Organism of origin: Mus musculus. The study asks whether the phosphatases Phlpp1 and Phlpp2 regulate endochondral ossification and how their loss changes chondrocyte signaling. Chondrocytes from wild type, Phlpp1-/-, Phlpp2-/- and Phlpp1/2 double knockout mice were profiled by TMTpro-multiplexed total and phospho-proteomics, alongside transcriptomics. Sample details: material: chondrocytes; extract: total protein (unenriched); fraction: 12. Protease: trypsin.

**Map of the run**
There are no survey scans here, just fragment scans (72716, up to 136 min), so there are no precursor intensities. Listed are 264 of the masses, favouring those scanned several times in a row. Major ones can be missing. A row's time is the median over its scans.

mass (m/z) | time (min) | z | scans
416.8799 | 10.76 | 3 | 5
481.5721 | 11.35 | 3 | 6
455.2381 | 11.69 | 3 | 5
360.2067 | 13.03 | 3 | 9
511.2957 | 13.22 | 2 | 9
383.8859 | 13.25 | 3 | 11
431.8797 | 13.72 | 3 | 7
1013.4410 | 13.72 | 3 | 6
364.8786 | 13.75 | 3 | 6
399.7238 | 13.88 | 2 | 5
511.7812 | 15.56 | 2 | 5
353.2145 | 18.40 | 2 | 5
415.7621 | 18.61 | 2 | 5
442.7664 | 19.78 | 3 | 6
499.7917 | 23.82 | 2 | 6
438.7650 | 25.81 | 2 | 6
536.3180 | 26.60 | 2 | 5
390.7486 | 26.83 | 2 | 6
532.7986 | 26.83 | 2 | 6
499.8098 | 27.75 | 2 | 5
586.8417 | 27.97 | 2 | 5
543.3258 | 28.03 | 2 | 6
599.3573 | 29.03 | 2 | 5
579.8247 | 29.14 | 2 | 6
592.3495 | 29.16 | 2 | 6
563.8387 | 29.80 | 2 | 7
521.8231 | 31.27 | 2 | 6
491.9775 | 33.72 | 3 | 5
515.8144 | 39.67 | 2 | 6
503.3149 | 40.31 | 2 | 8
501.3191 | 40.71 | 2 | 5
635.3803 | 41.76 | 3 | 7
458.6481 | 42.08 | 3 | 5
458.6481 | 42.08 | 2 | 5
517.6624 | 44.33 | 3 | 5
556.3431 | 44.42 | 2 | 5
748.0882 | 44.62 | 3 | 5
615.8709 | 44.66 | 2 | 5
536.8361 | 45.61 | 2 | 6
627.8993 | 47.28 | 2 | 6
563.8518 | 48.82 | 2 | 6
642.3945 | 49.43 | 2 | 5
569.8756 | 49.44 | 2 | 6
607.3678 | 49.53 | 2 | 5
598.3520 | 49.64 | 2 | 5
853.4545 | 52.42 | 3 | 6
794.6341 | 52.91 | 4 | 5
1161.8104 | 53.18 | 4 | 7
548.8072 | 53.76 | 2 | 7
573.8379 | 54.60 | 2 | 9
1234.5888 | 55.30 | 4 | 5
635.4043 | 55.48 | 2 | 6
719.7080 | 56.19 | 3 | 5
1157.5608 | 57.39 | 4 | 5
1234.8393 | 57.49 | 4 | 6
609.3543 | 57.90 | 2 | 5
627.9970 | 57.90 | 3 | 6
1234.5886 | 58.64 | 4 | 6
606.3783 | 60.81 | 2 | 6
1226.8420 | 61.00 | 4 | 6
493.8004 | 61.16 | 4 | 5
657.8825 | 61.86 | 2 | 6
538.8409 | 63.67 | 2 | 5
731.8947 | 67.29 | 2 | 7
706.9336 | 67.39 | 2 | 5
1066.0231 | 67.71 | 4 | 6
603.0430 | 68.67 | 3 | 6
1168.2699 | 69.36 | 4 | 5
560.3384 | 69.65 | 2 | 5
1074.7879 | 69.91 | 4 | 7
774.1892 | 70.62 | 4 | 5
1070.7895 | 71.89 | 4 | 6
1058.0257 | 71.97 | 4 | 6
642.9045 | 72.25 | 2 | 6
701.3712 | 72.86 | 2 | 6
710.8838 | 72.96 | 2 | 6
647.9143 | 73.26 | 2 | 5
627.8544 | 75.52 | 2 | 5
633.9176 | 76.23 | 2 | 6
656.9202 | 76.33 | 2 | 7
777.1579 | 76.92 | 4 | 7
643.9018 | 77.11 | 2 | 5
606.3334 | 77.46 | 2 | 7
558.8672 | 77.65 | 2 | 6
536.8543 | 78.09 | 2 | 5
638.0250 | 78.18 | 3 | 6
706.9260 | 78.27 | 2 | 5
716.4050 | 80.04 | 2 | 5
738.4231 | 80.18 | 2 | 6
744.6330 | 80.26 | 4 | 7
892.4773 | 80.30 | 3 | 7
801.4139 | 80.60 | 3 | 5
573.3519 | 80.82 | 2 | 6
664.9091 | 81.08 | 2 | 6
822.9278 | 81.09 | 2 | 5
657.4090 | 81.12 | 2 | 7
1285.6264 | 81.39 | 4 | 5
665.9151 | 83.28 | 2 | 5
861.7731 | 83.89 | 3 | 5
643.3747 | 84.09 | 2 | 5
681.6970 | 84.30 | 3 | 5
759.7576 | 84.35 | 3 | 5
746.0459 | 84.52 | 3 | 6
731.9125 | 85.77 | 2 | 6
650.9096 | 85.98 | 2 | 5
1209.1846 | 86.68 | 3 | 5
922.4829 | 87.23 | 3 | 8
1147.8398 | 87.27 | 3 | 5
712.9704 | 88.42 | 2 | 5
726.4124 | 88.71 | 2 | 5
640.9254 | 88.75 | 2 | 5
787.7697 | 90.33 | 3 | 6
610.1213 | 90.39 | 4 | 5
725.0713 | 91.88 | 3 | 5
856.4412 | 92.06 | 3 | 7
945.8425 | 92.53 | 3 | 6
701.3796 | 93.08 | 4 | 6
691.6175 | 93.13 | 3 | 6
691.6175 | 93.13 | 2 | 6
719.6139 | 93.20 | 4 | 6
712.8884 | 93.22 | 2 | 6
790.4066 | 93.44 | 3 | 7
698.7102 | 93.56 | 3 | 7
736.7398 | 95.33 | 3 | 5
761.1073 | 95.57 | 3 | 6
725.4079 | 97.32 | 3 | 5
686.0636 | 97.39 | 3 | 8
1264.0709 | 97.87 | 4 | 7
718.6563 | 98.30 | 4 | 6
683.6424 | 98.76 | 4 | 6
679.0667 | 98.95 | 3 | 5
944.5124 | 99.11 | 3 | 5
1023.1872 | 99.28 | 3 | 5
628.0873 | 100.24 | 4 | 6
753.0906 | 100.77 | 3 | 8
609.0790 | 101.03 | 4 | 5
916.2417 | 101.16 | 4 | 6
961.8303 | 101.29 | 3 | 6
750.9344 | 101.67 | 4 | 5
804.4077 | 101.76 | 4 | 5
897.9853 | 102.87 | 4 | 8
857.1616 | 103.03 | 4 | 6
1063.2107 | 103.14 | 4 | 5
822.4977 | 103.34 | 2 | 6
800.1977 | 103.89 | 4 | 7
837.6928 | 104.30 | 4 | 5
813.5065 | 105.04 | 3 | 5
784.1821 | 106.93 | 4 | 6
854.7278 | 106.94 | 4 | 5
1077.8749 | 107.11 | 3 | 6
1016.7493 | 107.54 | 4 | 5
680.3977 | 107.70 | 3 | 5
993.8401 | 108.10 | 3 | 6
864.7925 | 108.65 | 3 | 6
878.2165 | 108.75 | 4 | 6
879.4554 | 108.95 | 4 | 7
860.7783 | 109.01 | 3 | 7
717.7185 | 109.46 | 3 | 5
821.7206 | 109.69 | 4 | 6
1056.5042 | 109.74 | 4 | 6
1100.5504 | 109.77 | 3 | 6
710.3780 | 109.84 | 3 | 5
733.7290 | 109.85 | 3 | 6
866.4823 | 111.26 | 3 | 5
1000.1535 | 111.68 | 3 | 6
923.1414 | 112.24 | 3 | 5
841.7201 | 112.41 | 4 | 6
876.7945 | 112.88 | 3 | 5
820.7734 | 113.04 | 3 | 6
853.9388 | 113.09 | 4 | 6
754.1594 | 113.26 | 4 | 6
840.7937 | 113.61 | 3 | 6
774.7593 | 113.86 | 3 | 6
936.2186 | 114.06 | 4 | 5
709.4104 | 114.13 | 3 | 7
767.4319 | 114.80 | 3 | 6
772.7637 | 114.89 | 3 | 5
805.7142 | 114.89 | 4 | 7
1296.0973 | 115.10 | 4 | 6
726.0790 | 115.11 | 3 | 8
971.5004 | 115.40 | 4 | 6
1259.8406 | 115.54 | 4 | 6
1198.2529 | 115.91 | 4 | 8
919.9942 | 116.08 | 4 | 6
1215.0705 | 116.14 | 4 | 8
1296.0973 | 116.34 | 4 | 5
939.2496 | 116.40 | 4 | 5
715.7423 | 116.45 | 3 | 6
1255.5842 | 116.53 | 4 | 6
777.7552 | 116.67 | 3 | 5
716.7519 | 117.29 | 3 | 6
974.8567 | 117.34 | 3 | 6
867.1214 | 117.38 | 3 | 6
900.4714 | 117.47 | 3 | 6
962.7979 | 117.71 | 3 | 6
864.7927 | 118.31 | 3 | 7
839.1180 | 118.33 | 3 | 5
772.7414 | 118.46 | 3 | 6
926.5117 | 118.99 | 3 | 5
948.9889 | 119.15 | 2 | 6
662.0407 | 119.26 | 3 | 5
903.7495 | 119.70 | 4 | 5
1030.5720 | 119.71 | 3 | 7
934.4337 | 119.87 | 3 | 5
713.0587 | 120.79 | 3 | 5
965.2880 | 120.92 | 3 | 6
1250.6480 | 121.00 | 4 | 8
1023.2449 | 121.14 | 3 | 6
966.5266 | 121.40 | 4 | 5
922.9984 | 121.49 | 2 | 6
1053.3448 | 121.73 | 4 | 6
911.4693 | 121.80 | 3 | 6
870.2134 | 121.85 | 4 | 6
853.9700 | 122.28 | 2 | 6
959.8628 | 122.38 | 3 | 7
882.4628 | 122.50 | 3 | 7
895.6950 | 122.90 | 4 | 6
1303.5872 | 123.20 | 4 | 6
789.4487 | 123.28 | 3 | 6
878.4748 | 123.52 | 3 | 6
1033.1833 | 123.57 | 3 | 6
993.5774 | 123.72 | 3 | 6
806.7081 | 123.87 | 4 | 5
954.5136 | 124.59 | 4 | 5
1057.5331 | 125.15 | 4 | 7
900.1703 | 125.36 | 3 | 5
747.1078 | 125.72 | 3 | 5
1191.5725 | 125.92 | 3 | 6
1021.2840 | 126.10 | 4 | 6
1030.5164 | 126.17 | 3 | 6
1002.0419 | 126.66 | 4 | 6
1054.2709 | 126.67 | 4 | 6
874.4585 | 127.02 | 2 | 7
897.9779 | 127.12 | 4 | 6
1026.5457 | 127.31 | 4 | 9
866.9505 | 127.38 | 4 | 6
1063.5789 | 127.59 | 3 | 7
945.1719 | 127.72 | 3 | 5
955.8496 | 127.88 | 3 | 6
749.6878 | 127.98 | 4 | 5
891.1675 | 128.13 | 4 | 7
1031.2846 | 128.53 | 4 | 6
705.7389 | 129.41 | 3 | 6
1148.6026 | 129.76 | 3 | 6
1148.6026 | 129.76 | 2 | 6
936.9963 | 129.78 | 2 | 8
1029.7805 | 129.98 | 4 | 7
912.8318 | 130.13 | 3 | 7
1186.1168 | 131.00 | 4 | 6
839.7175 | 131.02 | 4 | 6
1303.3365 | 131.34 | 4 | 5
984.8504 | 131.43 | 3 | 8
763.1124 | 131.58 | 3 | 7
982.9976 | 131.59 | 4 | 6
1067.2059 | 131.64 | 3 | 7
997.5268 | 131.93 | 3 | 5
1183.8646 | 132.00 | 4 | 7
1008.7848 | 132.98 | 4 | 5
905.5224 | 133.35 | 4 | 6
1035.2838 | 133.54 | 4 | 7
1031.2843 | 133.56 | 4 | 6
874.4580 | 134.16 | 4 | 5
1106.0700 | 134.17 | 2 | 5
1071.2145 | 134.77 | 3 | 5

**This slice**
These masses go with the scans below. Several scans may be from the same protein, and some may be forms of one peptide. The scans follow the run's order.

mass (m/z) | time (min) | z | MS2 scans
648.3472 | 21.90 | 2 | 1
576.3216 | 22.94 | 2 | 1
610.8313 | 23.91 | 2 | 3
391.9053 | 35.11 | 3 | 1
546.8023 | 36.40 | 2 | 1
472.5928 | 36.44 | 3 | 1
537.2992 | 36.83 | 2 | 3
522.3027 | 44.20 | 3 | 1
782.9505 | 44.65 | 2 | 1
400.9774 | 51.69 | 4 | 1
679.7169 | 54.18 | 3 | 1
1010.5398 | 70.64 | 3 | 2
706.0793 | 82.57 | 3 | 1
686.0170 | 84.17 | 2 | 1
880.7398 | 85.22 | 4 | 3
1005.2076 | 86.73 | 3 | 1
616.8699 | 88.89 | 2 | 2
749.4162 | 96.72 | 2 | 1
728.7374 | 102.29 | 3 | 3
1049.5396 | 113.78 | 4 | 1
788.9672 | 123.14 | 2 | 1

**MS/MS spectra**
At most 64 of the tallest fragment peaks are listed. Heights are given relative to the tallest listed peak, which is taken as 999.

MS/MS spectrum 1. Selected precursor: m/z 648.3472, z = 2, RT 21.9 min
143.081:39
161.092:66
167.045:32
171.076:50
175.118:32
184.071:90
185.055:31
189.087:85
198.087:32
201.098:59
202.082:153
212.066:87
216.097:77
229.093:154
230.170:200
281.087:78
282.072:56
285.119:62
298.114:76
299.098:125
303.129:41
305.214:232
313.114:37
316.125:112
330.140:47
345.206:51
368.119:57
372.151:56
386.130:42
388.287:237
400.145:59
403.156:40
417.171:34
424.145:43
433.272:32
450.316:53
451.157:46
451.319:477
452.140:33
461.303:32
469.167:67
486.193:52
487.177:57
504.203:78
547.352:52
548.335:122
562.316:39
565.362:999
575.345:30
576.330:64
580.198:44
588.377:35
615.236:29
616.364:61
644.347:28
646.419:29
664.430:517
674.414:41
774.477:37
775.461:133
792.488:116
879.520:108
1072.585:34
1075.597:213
Possible peptides:
#1 TSNNSQVNK(tmtpro) (99%)
From: Serine incorporator 1 (Serinc1, Q9QZI8)
Fragment ions: 161.09 a2, 171.08 b2-H2O, 184.07 int(SN-H2O), 189.09 b2, 198.09 int(SQ-H2O), 201.10 int(NN-CO), 202.08 int(SN), 216.10 int(SQ), 229.09 int(NN), 285.12 b3-H2O, 298.11 int(SNN-H2O), 303.13 b3, 305.21 cleaved tag, 316.13 int(SNN), 330.14 int(NSQ), 400.15 b4-NH3, 403.16 int(SNNS), 417.17 b4, 451.32 y1, 486.19 b5-H2O, 487.18 b5-NH3, 504.20 b5, 547.35 y2-H2O, 548.34 y2-NH3, 565.36 y2, 615.24 b6-NH3, 646.42 y3-H2O, 664.43 y3, 774.48 y4-H2O, 775.46 y4-NH3, 792.49 y4, 879.52 y5

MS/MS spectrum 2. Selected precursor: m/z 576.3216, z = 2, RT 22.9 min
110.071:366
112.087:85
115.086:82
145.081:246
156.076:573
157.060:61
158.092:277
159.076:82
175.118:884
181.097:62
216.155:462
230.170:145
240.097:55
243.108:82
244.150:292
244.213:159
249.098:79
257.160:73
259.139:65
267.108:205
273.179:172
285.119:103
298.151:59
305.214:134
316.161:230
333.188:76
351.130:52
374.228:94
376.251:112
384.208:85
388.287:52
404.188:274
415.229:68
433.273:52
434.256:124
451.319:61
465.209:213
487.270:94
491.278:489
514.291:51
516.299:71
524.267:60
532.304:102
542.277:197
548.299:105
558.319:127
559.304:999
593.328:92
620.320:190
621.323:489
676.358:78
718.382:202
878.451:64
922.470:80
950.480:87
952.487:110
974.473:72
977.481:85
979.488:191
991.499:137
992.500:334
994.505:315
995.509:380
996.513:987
Possible peptides:
#1 (tmtpro)-ENQTTVR (90%)
From: Pleckstrin homology domain containing, family A member 5 (Plekha5, E9Q6H8)
Fragment ions: 112.09 immonium R-NH3, 158.09 y1-NH3, 175.12 y1, 257.16 y2-NH3, 305.21 cleaved tag, 434.26 b1, 548.30 b2, 676.36 b3, 718.38 y6, 878.45 b5

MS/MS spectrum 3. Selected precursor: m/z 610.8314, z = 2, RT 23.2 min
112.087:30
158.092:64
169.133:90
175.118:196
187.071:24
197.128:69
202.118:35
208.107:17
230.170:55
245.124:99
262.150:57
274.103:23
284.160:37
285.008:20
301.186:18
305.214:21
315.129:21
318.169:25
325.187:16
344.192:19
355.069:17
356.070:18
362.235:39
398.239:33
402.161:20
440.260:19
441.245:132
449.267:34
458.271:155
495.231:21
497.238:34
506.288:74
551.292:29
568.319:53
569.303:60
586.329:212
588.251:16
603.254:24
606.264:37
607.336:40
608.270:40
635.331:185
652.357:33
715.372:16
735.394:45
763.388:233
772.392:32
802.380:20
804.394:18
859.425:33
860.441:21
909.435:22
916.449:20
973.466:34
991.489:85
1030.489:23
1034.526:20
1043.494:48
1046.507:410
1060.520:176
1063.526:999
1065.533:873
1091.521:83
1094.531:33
Possible peptides:
#1 (tmtpro)-GSGEQPVSR (99%)
From: Sushi domain containing 5 (Susd5, G3UW60)
Fragment ions: 112.09 immonium R-NH3, 158.09 y1-NH3, 175.12 y1, 245.12 y2-NH3, 262.15 y2, 274.10 int(SGE), 284.16 int(PVS), 305.21 cleaved tag, 315.13 int(GEQ), 325.19 int(QPV), 344.19 y3-NH3, 362.24 b1, 402.16 int(SGEQ), 440.26 y4-H2O, 441.25 y4-NH3, 449.27 b2, 458.27 y4, 506.29 b3, 568.32 y5-H2O, 569.30 y5-NH3, 586.33 y5, 607.34 a4, 635.33 b4, 715.37 y6, 735.39 a5, 763.39 b5, 772.39 y7, 859.43 y8, 860.44 b6

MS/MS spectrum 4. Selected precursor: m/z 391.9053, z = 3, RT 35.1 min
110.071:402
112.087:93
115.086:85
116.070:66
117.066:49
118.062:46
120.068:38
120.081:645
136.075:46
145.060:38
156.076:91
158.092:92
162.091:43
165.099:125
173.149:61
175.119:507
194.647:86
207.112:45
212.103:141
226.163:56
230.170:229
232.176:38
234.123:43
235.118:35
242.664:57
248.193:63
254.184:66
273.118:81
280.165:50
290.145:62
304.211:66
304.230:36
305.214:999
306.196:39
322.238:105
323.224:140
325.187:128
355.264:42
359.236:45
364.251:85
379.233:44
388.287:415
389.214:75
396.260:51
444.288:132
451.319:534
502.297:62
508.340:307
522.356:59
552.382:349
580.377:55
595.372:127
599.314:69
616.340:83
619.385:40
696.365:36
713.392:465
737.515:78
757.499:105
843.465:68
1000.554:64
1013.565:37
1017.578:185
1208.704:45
Possible peptides:
#1 (tmtpro)-RPNLVDR (99%)
From: Nonsense-mediated mRNA decay factor SMG8 (Smg8, Q8VE18)
Fragment ions: 112.09 immonium R-NH3, 158.09 y1-NH3, 175.12 y1, 273.12 y2-NH3, 290.15 y2, 305.21 cleaved tag, 389.21 y3, 502.30 y4, 599.31 y5-NH3, 616.34 y5, 696.37 y6-NH3, 713.39 y6

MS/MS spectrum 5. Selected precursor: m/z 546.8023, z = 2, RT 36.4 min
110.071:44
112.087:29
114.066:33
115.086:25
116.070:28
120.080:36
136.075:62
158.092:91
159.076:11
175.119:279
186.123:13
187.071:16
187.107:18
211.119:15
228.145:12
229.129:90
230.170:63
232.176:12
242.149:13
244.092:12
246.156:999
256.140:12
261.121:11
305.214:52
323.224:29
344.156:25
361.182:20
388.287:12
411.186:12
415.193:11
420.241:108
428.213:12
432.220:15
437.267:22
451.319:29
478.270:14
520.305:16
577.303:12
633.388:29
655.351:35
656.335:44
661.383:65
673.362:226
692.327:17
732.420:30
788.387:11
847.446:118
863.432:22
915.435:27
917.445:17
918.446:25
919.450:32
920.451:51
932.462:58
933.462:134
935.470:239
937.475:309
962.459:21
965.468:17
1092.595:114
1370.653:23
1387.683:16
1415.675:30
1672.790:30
Possible peptides:
#1 (tmtpro)-DQLADAR (75%)
From: DNA topoisomerase 1 (Top1, Q04750), if the peptide is right
Fragment ions: 112.09 immonium R-NH3, 158.09 y1-NH3, 159.08 int(AD-CO), 175.12 y1, 187.07 int(AD), 228.15 y2-H2O, 229.13 y2-NH3, 242.15 int(QL), 246.16 y2, 305.21 cleaved tag, 344.16 y3-NH3, 361.18 y3, 415.19 y4-NH3, 420.24 b1, 428.21 int(QLAD), 432.22 y4, 520.31 a2, 633.39 a3, 655.35 y6-H2O, 656.34 y6-NH3, 661.38 b3, 673.36 y6, 732.42 b4, 847.45 b5, 1092.60 parent

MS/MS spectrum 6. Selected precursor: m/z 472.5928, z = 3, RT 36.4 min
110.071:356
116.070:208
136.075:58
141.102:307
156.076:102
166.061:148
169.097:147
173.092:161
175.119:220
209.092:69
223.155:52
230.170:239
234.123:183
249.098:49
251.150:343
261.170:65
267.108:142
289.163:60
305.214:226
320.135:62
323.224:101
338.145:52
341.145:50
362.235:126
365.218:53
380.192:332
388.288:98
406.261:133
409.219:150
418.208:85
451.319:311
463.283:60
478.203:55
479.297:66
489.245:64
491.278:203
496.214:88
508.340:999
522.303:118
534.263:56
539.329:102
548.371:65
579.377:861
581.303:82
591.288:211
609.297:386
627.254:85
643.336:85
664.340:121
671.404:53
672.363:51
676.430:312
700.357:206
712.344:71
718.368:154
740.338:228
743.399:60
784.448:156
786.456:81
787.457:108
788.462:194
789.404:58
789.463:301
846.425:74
Possible peptides:
#1 IHEATGMPAGK(tmtpro) (99%)
From: Splicing factor 3A subunit 1 (Sf3a1, Q8K4Z5)
Fragment ions: 110.07 immonium H, 141.10 int(PA-CO), 169.10 int(PA), 173.09 int(AT), 223.16 a2, 249.10 int(HE-H2O), 251.15 b2, 267.11 int(HE), 305.21 cleaved tag, 320.14 int(HEA-H2O), 338.15 int(HEA), 380.19 b3, 451.32 y1, 508.34 y2, 534.26 b5-H2O, 579.38 y3, 581.30 a6, 591.29 b6-H2O, 609.30 b6, 676.43 y4, 712.34 a7, 740.34 b7

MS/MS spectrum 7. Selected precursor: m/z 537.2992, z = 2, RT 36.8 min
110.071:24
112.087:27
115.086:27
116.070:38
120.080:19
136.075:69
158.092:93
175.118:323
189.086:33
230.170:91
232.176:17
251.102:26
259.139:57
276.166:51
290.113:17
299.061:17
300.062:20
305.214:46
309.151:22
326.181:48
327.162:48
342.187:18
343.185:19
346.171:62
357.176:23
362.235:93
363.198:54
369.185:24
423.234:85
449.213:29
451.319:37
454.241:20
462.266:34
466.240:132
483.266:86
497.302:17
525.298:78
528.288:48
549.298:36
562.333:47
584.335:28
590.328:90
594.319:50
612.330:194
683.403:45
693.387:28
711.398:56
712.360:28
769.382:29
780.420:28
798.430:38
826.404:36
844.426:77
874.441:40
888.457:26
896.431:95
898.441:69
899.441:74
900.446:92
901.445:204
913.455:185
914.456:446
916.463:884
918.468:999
Possible peptides:
#1 (tmtpro)-GYSVSTR (99%)
From: Plexin-B2 (Plxnb2, B2RXS4)
Fragment ions: 112.09 immonium R-NH3, 136.08 immonium Y, 158.09 y1-NH3, 175.12 y1, 259.14 y2-NH3, 276.17 y2, 305.21 cleaved tag, 346.17 y3-NH3, 362.24 b1, 363.20 y3, 462.27 y4, 497.30 a2, 525.30 b2, 528.29 parent-H2O 2+, 549.30 y5, 584.34 a3, 594.32 b3-H2O, 612.33 b3, 683.40 a4, 693.39 b4-H2O, 711.40 b4, 712.36 y6, 780.42 b5-H2O, 798.43 b5

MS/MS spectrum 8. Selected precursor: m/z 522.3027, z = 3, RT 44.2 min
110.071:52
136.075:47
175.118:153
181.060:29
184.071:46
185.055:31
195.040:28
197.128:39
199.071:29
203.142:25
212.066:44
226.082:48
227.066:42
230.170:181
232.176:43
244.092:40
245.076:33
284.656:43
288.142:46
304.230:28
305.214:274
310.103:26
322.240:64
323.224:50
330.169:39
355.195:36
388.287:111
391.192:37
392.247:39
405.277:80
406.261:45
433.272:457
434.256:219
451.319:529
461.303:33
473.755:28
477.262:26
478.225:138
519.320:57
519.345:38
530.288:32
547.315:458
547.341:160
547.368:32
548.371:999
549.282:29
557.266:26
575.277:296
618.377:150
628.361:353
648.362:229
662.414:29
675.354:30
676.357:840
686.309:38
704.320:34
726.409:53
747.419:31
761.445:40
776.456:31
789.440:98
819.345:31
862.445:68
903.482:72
Possible peptides:
#1 (tmtpro)-QNEINNPK(tmtpro) (99%)
From: Splicing factor 3A subunit 1 (Sf3a1, Q8K4Z5)
Fragment ions: 226.08 int(NE-H2O), 244.09 int(NE), 305.21 cleaved tag, 405.28 a1, 433.27 b1, 451.32 y1, 519.32 a2, 530.29 b2-NH3, 547.32 b2, 548.37 y2, 648.36 a3, 662.41 y3, 676.36 b3, 761.45 a4, 776.46 y4, 789.44 b4, 903.48 b5

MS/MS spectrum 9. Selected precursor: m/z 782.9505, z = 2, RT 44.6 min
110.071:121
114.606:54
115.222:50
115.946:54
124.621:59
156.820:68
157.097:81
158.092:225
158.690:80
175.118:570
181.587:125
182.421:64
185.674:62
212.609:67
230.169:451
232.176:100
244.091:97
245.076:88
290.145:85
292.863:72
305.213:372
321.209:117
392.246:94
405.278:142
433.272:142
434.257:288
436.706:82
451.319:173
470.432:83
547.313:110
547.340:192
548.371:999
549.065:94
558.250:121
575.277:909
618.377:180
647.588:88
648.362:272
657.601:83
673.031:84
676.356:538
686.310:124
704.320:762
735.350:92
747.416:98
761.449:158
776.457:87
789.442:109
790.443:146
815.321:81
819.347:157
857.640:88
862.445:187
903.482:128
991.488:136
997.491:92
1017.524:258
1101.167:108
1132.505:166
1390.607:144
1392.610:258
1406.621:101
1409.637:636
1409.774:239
The same neutral mass as scan 8, in a different charge state and at about the same time. Recurring here: that scan's b1, b2, b3, b4, b5, y1, y2 and y4.
Possible peptides:
#1 (tmtpro)-QNEINNPK(tmtpro) (99%)
From: Splicing factor 3A subunit 1 (Sf3a1, Q8K4Z5)
Fragment ions: 305.21 cleaved tag, 405.28 a1, 433.27 b1, 451.32 y1, 547.31 b2, 548.37 y2, 648.36 a3, 676.36 b3, 761.45 a4, 776.46 y4, 789.44 b4, 903.48 b5, 1017.52 b6
Looks chimeric with: (tmtpro)-ELAEDEPSTDR (2+, m/z 783.38): 175.12 y1, 290.15 y2, 547.34 b2, 575.28 y5, 618.38 b3, 704.32 y6, 747.42 b4, 819.35 y7, 862.45 b5, 991.49 b6, 1132.51 y10

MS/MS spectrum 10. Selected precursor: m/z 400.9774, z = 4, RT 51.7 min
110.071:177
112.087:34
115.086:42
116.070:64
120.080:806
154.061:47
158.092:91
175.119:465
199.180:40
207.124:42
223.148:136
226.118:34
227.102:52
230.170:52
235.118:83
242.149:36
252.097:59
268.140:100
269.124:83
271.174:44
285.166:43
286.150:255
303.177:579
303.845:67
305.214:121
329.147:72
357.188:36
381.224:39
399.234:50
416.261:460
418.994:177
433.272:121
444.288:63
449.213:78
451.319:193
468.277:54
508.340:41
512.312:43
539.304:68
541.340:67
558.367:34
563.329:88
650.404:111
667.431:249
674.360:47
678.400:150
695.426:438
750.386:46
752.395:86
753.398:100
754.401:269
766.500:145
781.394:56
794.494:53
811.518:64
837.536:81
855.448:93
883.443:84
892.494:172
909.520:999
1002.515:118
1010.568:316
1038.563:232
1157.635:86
Possible peptides:
#1 (tmtpro)-RPHVDEFLQR (99%)
From: Carboxy-terminal domain RNA polymerase II polypeptide A small phosphatase 1 (Ctdsp1, P58466) (or a close relative)
Fragment ions: 110.07 immonium H, 112.09 immonium R-NH3, 120.08 immonium F, 158.09 y1-NH3, 175.12 y1, 207.12 int(PH-CO), 235.12 int(PH), 242.15 int(LQ), 271.17 b2-NH3 2+, 285.17 y2-H2O, 286.15 y2-NH3, 303.18 y2, 303.85 b5 3+, 305.21 cleaved tag, 399.23 y3-NH3, 416.26 y3, 449.21 int(PHVD), 541.34 b2-NH3, 558.37 b2, 563.33 y4, 667.43 a3, 674.36 y5-H2O, 678.40 b3-NH3, 695.43 b3, 766.50 a4, 794.49 b4, 892.49 b5-NH3, 909.52 b5, 1010.57 a6, 1038.56 b6

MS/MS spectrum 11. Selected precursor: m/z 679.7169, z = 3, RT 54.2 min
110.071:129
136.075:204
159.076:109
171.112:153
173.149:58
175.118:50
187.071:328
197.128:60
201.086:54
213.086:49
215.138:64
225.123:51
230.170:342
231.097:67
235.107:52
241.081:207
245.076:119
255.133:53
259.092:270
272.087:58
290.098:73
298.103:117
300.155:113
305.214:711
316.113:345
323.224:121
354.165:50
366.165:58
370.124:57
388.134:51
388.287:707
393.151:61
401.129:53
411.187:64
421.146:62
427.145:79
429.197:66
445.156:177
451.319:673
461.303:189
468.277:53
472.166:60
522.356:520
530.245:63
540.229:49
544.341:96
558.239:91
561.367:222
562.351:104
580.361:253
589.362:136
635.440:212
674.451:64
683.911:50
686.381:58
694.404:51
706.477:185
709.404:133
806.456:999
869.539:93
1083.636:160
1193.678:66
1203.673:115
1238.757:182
Possible peptides:
#1 IGEEEIQK(tmtpro)PEEK(tmtpro) (99%)
From: Splicing factor 3A subunit 1 (Sf3a1, Q8K4Z5)
Fragment ions: 171.11 b2, 298.10 int(GEE-H2O), 300.16 b3, 305.21 cleaved tag, 316.11 int(GEE), 370.12 int(EEE-H2O), 388.13 int(EEE), 411.19 b4-H2O, 429.20 b4, 445.16 int(GEEE), 451.32 y1, 530.25 a5, 540.23 b5-H2O, 558.24 b5, 562.35 y2-H2O, 580.36 y2, 674.45 int(IQK(tmtpro)), 683.91 y6 2+, 709.40 y3, 806.46 y4, 1238.76 y5

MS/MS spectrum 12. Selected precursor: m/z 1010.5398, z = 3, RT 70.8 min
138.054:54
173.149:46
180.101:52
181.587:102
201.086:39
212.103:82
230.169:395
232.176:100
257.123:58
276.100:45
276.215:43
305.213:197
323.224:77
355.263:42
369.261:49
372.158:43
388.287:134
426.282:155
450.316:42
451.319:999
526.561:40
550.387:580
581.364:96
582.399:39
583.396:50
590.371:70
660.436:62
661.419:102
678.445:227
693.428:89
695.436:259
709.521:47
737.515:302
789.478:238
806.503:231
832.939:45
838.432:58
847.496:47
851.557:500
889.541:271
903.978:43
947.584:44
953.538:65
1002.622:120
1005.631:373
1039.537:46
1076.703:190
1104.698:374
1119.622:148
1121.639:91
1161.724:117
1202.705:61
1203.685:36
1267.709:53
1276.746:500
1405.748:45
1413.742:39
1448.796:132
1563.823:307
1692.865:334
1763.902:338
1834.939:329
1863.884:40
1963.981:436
Possible peptides:
#1 (tmtpro)-K(tmtpro)NPGVGN(deam)GDDEAAELM(ox)QQVK(tmtpro) (99%)
From: Microtubule-associated protein RP/EB family member 1 (Mapre1, Q61166)
Fragment ions: 201.09 int(EA), 212.10 int(NP), 257.12 int(QQ), 276.10 int(M(ox)Q), 305.21 cleaved tag, 369.26 b1 2+, 426.28 b2 2+, 451.32 y1, 550.39 y2, 581.36 b6 2+, 660.44 y3-H2O, 661.42 y3-NH3, 678.45 y3, 709.52 a1, 737.52 b1, 789.48 y4-NH3, 806.50 y4, 851.56 b2, 889.54 y5-CH4SO, 953.54 y5, 1002.62 y6-CH4SO, 1005.63 b4, 1076.70 a5, 1104.70 b5, 1161.72 b6, 1202.71 y8-CH4SO, 1276.75 b7, 1448.80 b9, 1563.82 b10, 1692.87 b11, 1763.90 b12, 1834.94 b13, 1963.98 b14

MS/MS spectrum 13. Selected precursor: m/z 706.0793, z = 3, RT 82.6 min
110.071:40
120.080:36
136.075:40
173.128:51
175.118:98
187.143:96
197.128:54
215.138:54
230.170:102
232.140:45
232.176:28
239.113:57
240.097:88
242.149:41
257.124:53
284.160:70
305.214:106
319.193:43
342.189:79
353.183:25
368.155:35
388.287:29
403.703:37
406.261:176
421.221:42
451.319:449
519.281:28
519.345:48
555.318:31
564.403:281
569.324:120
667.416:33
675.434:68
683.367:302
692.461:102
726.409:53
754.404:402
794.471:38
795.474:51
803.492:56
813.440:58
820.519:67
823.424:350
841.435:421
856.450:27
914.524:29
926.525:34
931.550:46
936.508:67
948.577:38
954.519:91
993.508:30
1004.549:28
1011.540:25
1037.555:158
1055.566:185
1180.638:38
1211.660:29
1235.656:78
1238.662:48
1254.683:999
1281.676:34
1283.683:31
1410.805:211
Possible peptides:
#1 (tmtpro)-TYNASITLQQQLK(tmtpro) (99%)
From: DNA topoisomerase 1 (Top1, Q04750)
Fragment ions: 136.08 immonium Y, 187.14 int(IT-CO), 197.13 int(IT-H2O), 215.14 int(IT), 242.15 int(LQ), 257.12 int(QQ), 305.21 cleaved tag, 406.26 b1, 451.32 y1, 564.40 y2, 569.32 b2, 675.43 y3-NH3, 683.37 b3, 692.46 y3, 726.41 a4, 754.40 b4, 803.49 y4-NH3, 813.44 a5, 820.52 y4, 823.42 b5-H2O, 841.44 b5, 926.53 a6, 931.55 y5-NH3, 936.51 b6-H2O, 948.58 y5, 954.52 b6, 1037.56 b7-H2O, 1055.57 b7

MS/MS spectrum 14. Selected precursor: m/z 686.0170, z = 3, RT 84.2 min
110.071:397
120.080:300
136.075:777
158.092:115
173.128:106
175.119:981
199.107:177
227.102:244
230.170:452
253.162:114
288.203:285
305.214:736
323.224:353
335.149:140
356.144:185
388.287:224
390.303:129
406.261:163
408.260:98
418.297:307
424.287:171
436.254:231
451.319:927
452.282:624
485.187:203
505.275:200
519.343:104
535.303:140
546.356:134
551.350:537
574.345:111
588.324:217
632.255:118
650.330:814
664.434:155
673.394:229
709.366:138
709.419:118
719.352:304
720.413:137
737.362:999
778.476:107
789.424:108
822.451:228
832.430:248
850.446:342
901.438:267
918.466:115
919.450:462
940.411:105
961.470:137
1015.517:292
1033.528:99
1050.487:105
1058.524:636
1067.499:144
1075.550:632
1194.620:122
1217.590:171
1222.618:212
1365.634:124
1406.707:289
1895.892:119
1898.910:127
Possible peptides:
#1 (tmtpro)-TEDSLMPEEEFLRR (99%)
From: Splicing factor 3A subunit 1 (Sf3a1, Q8K4Z5)
Fragment ions: 120.08 immonium F, 158.09 y1-NH3, 175.12 y1, 305.21 cleaved tag, 356.14 int(PEE), 406.26 b1, 485.19 int(PEEE), 535.30 b2, 574.35 y4-NH3, 632.26 int(PEEEF), 650.33 b3, 709.37 a4, 719.35 b4-H2O, 720.41 y5, 737.36 b4, 822.45 a5, 832.43 b5-H2O, 850.45 b5, 961.47 y7-NH3, 1058.52 y8-NH3, 1075.55 y8, 1406.71 y11

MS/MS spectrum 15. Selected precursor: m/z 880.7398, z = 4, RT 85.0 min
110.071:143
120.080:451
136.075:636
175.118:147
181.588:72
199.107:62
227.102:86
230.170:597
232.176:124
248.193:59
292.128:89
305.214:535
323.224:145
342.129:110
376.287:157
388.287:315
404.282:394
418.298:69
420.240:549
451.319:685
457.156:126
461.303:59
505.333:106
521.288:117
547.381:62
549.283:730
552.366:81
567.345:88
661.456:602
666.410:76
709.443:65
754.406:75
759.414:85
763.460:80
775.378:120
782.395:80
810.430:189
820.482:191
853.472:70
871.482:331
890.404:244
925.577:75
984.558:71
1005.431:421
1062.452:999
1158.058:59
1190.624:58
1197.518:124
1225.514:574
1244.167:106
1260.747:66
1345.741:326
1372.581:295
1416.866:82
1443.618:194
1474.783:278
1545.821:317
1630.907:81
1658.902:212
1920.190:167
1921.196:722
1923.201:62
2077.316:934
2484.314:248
Possible peptides:
#1 (tmtpro)-DEPEDDGYFAPPK(tmtpro)EDIK(tmtpro)PLK(tmtpro) (99%)
From: DNA topoisomerase 1 (Top1, Q04750)
Fragment ions: 120.08 immonium F, 136.08 immonium Y, 199.11 int(EP-CO), 227.10 int(EP), 305.21 cleaved tag, 342.13 int(PED), 420.24 b1, 451.32 y1, 457.16 int(PEDD), 521.29 a2, 547.38 y4 2+, 549.28 b2, 661.46 y3, 775.38 b4, 871.48 int(PPK(tmtpro)ED), 890.40 b5, 1005.43 b6, 1062.45 b7, 1197.52 a8, 1225.51 b8, 1372.58 b9, 1443.62 b10, 2077.32 y10

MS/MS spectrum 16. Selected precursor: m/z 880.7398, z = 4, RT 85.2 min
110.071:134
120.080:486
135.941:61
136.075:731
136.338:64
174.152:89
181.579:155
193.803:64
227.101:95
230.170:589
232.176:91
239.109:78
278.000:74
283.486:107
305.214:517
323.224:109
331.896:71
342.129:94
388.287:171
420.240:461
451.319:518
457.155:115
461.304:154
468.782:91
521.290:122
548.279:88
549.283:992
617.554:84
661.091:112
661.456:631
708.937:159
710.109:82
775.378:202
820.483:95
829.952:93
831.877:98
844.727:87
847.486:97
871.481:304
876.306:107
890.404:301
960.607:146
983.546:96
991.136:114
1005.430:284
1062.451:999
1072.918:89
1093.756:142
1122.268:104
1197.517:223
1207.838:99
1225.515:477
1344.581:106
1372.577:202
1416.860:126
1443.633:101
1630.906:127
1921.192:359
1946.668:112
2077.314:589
Same precursor as scan 15 and at about the same time. The peaks in common include that scan's b6, b7, b8, b9, b10, y1, y3 and y10.
Possible peptides:
#1 (tmtpro)-DEPEDDGYFAPPK(tmtpro)EDIK(tmtpro)PLK(tmtpro) (99%)
From: DNA topoisomerase 1 (Top1, Q04750)
Fragment ions: 120.08 immonium F, 136.08 immonium Y, 227.10 int(EP), 305.21 cleaved tag, 342.13 int(PED), 420.24 b1, 451.32 y1, 457.16 int(PEDD), 521.29 a2, 549.28 b2, 661.46 y3, 775.38 b4, 871.48 int(PPK(tmtpro)ED), 890.40 b5, 1005.43 b6, 1062.45 b7, 1093.76 y4, 1197.52 a8, 1225.52 b8, 1344.58 a9, 1372.58 b9, 1443.63 b10, 2077.31 y10

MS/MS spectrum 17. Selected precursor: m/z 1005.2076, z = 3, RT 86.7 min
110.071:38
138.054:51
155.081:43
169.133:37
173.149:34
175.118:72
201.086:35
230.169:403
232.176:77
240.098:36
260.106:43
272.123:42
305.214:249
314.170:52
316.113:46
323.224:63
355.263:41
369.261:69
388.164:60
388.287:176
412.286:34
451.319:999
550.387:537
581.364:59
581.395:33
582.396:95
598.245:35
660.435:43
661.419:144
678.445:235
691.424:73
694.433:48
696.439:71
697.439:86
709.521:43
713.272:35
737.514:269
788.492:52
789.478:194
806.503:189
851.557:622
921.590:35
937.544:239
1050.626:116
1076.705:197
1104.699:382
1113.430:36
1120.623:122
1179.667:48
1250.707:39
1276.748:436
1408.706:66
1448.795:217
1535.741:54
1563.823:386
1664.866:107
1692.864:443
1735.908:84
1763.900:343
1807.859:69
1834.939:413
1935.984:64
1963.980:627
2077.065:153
Relative to scan 12, the neutral mass is about 16.00 Da lighter. Shared peaks include that scan's b11, b12, b13, b14, y1, y2, y3 and y4. Moved by the same mass: scan 12's y5 to 937.54.
Possible peptides:
#1 (tmtpro)-K(tmtpro)NPGVGN(deam)GDDEAAELMQQVK(tmtpro) (99%)
From: Microtubule-associated protein RP/EB family member 1 (Mapre1, Q61166)
Fragment ions: 155.08 int(PG), 201.09 int(EA), 260.11 int(MQ), 272.12 int(VGN(deam)), 305.21 cleaved tag, 314.17 int(AEL), 316.11 int(DEA), 369.26 b1 2+, 388.16 int(MQQ), 451.32 y1, 550.39 y2, 581.36 b6 2+, 660.44 y3-H2O, 661.42 y3-NH3, 678.45 y3, 709.52 a1, 737.51 b1, 788.49 y4-H2O, 789.48 y4-NH3, 806.50 y4, 851.56 b2, 937.54 y5, 1050.63 y6, 1076.71 a5, 1104.70 b5, 1179.67 y7, 1250.71 y8, 1276.75 b7, 1448.80 b9, 1563.82 b10, 1664.87 a11, 1692.86 b11, 1735.91 a12, 1763.90 b12, 1834.94 b13, 1935.98 a14, 1963.98 b14, 2077.07 b15

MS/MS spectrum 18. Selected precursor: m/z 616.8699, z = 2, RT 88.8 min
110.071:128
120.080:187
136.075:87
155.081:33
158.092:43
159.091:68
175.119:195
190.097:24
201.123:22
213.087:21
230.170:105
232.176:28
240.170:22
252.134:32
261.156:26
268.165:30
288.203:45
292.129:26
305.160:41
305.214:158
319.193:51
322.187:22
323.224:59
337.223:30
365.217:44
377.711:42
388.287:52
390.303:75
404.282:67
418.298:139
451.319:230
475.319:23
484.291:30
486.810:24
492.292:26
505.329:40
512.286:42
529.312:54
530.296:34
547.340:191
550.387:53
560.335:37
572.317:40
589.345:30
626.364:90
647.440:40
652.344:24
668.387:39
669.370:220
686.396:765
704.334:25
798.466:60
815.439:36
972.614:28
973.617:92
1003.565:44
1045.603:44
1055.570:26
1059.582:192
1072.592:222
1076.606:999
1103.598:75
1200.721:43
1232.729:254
Possible peptides:
#1 (tmtpro)-IEPPGLFR (99%)
From: DNA topoisomerase 1 (Top1, Q04750)
Fragment ions: 120.08 immonium F, 158.09 y1-NH3, 175.12 y1, 252.13 int(PPG), 268.17 int(PGL), 305.16 y2-NH3, 305.21 cleaved tag, 322.19 y2, 365.22 int(PPGL), 390.30 a1, 418.30 b1, 492.29 y4, 512.29 int(PPGLF), 547.34 b2, 572.32 y5-NH3, 589.35 y5, 669.37 y6-NH3, 686.40 y6, 798.47 b5, 815.44 y7, 1232.73 parent

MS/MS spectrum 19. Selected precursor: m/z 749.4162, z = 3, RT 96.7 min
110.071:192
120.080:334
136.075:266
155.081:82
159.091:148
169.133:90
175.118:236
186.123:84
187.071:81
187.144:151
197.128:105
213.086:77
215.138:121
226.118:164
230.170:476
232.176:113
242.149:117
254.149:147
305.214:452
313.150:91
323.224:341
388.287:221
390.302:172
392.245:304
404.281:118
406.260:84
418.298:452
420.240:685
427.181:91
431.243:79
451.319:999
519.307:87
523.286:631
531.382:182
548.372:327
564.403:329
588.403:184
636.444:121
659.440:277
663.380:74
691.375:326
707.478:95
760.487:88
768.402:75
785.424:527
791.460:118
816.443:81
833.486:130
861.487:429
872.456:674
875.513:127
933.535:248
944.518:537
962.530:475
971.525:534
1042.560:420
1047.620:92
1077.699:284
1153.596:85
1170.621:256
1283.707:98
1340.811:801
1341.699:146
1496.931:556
Possible peptides:
#1 (tmtpro)-SMPAGLTLQAVSPQSLQGR isolated at M+1 (99%)
From: Pleckstrin homology domain containing, family A member 5 (Plekha5, E9Q6H8)
Fragment ions: 175.12 y1, 226.12 int(PAG), 242.15 int(AGL), 305.21 cleaved tag, 313.15 int(SPQ), 392.25 b1, 523.29 b2, 663.38 a4, 691.38 b4, 768.40 y7-NH3, 785.42 y7, 833.49 a6, 861.49 b6, 872.46 y8, 944.52 b7-H2O, 962.53 b7, 971.53 y9, 1042.56 y10, 1153.60 y11-NH3, 1170.62 y11, 1283.71 y12

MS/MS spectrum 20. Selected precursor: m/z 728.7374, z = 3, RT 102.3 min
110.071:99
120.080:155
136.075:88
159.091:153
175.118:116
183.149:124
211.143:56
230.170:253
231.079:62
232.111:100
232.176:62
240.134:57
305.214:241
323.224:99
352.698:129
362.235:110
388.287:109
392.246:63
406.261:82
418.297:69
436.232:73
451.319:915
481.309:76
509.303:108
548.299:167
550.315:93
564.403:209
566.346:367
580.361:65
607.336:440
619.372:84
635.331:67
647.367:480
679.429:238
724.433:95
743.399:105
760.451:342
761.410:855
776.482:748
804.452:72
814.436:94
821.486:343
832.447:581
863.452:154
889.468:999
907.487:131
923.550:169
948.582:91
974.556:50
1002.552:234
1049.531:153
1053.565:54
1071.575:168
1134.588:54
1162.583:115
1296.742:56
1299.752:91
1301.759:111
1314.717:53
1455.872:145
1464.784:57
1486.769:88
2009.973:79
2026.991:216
Possible peptides:
#1 (tmtpro)-STGGPGAGLC(cam)VFPLDK(tmtpro) (99%)
From: Plexin-B2 (Plxnb2, B2RXS4)
Fragment ions: 120.08 immonium F, 183.15 int(PL-CO), 211.14 int(PL), 305.21 cleaved tag, 392.25 b1, 451.32 y1, 550.32 b3, 566.35 y2, 607.34 b4, 679.43 y3, 743.40 b6-H2O, 761.41 b6, 776.48 y4, 804.45 a7, 814.44 b7-H2O, 832.45 b7, 889.47 b8, 923.55 y5, 974.56 a9, 1002.55 b9, 1134.59 a10, 1162.58 b10

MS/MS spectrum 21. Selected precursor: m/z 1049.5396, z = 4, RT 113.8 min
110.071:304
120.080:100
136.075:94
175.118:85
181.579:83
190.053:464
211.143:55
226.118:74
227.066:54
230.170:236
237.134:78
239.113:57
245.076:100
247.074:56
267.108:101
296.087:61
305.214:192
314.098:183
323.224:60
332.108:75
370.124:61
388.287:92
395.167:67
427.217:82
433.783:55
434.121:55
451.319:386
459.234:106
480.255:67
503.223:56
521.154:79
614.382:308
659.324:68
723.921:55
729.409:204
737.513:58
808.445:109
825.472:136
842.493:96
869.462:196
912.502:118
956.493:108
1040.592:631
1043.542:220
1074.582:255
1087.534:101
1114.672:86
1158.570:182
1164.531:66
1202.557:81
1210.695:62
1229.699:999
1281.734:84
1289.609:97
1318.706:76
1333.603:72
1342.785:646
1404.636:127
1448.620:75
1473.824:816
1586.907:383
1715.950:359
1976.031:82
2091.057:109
Possible peptides:
#1 (tmtpro)-K(tmtpro)EFTDLMIEMEDQTNDVHEAGIPTLDYK(tmtpro) (99%)
From: Plexin-B2 (Plxnb2, B2RXS4)
Fragment ions: 110.07 immonium H, 120.08 immonium F, 136.08 immonium Y, 211.14 int(IP), 227.07 int(ED-H2O), 237.13 int(VH), 239.11 int(HE-CO), 245.08 int(ED), 267.11 int(HE), 305.21 cleaved tag, 395.17 int(HEAG), 427.22 int(PTLD), 433.78 b2 2+, 451.32 y1, 614.38 y2, 729.41 y3, 737.51 b1, 825.47 y4-NH3, 842.49 y4, 1040.59 y6, 1114.67 b4, 1210.70 y8, 1229.70 b5, 1281.73 y9, 1342.79 b6, 1473.82 b7, 1586.91 b8, 1715.95 b9, 1976.03 b11, 2091.06 b12

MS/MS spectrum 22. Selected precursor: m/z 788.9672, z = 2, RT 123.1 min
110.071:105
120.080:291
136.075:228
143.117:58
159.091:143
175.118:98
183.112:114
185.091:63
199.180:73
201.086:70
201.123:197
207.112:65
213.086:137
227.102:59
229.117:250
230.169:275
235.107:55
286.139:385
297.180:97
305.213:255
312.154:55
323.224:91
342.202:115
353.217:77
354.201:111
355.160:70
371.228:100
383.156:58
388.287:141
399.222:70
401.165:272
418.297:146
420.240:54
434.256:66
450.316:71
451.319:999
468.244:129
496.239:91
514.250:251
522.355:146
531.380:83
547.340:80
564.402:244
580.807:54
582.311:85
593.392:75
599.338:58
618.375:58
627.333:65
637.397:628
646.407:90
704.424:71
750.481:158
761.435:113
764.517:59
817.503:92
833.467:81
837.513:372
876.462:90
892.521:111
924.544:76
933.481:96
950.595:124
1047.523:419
Possible peptides:
#1 LDGLDLISIWK(tmtpro) (99%)
From: Alkaline phosphatase, tissue-nonspecific isozyme (Alpl, P09242)
Fragment ions: 159.09 immonium W, 201.12 a2, 229.12 b2, 286.14 b3, 305.21 cleaved tag, 342.20 int(LDL), 371.23 a4, 399.22 b4, 401.17 int(DGLD), 451.32 y1, 496.24 b5-H2O, 514.25 b5, 599.34 a6, 627.33 b6, 637.40 y2, 750.48 y3, 837.51 y4, 950.60 y5

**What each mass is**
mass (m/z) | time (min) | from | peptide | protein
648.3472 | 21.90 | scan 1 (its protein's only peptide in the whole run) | TSNNSQVNK(tmtpro) | Serinc1 (rests on one peptide)
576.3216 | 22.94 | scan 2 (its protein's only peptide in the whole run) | (tmtpro)-ENQTTVR | Plekha5 (rests on one peptide)
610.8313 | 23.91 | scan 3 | (tmtpro)-GSGEQPVSR | Susd5
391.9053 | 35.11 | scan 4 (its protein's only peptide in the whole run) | (tmtpro)-RPNLVDR | Smg8 (rests on one peptide)
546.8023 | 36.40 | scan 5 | (tmtpro)-DQLADAR (uncertain) | Top1, if the peptide is right
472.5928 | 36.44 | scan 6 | IHEATGMPAGK(tmtpro) | Sf3a1
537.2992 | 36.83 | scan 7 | (tmtpro)-GYSVSTR | Plxnb2
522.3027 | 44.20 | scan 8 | (tmtpro)-QNEINNPK(tmtpro) | Sf3a1
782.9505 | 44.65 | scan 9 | (tmtpro)-QNEINNPK(tmtpro) | Sf3a1
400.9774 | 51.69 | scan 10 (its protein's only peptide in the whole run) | (tmtpro)-RPHVDEFLQR | Ctdsp1 (or a close relative) (rests on one peptide)
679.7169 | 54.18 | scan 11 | IGEEEIQK(tmtpro)PEEK(tmtpro) | Sf3a1
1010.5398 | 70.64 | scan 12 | (tmtpro)-K(tmtpro)NPGVGN(deam)GDDEAAELM(ox)QQVK(tmtpro) | Mapre1
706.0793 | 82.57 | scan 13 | (tmtpro)-TYNASITLQQQLK(tmtpro) | Top1
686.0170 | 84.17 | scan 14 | (tmtpro)-TEDSLMPEEEFLRR | Sf3a1
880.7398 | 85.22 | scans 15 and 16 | (tmtpro)-DEPEDDGYFAPPK(tmtpro)EDIK(tmtpro)PLK(tmtpro) | Top1
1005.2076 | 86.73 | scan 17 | (tmtpro)-K(tmtpro)NPGVGN(deam)GDDEAAELMQQVK(tmtpro) | Mapre1
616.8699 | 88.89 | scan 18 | (tmtpro)-IEPPGLFR | Top1
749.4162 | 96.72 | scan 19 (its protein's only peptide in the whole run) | (tmtpro)-SMPAGLTLQAVSPQSLQGR isolated at M+1 | Plekha5 (rests on one peptide)
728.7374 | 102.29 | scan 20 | (tmtpro)-STGGPGAGLC(cam)VFPLDK(tmtpro) | Plxnb2
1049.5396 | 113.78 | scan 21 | (tmtpro)-K(tmtpro)EFTDLMIEMEDQTNDVHEAGIPTLDYK(tmtpro) | Plxnb2
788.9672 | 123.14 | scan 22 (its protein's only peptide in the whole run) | LDGLDLISIWK(tmtpro) | Alpl (rests on one peptide)

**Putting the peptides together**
- Scans 2 and 19: 2 peptides of Pleckstrin homology domain containing, family A member 5 (Plekha5, E9Q6H8). These scans cover residues 602-620 and 1234-1240 of its 1269 residues.
- Scans 6, 8, 9, 11 and 14: 4 peptides of Splicing factor 3A subunit 1 (Sf3a1, Q8K4Z5). These scans cover residues 73-80, 486-497, 685-698 and 742-752 of its 791 residues.
- Scans 7, 20 and 21: 3 peptides of Plexin-B2 (Plxnb2, B2RXS4). These scans cover residues 304-319, 854-860 and 1255-1282 of its 1842 residues.
- Scans 13, 15, 16 and 18: 3 peptides of DNA topoisomerase 1 (Top1, Q04750). These scans cover residues 120-139, 357-364 and 593-605 of its 767 residues. Scan 5 may belong here too.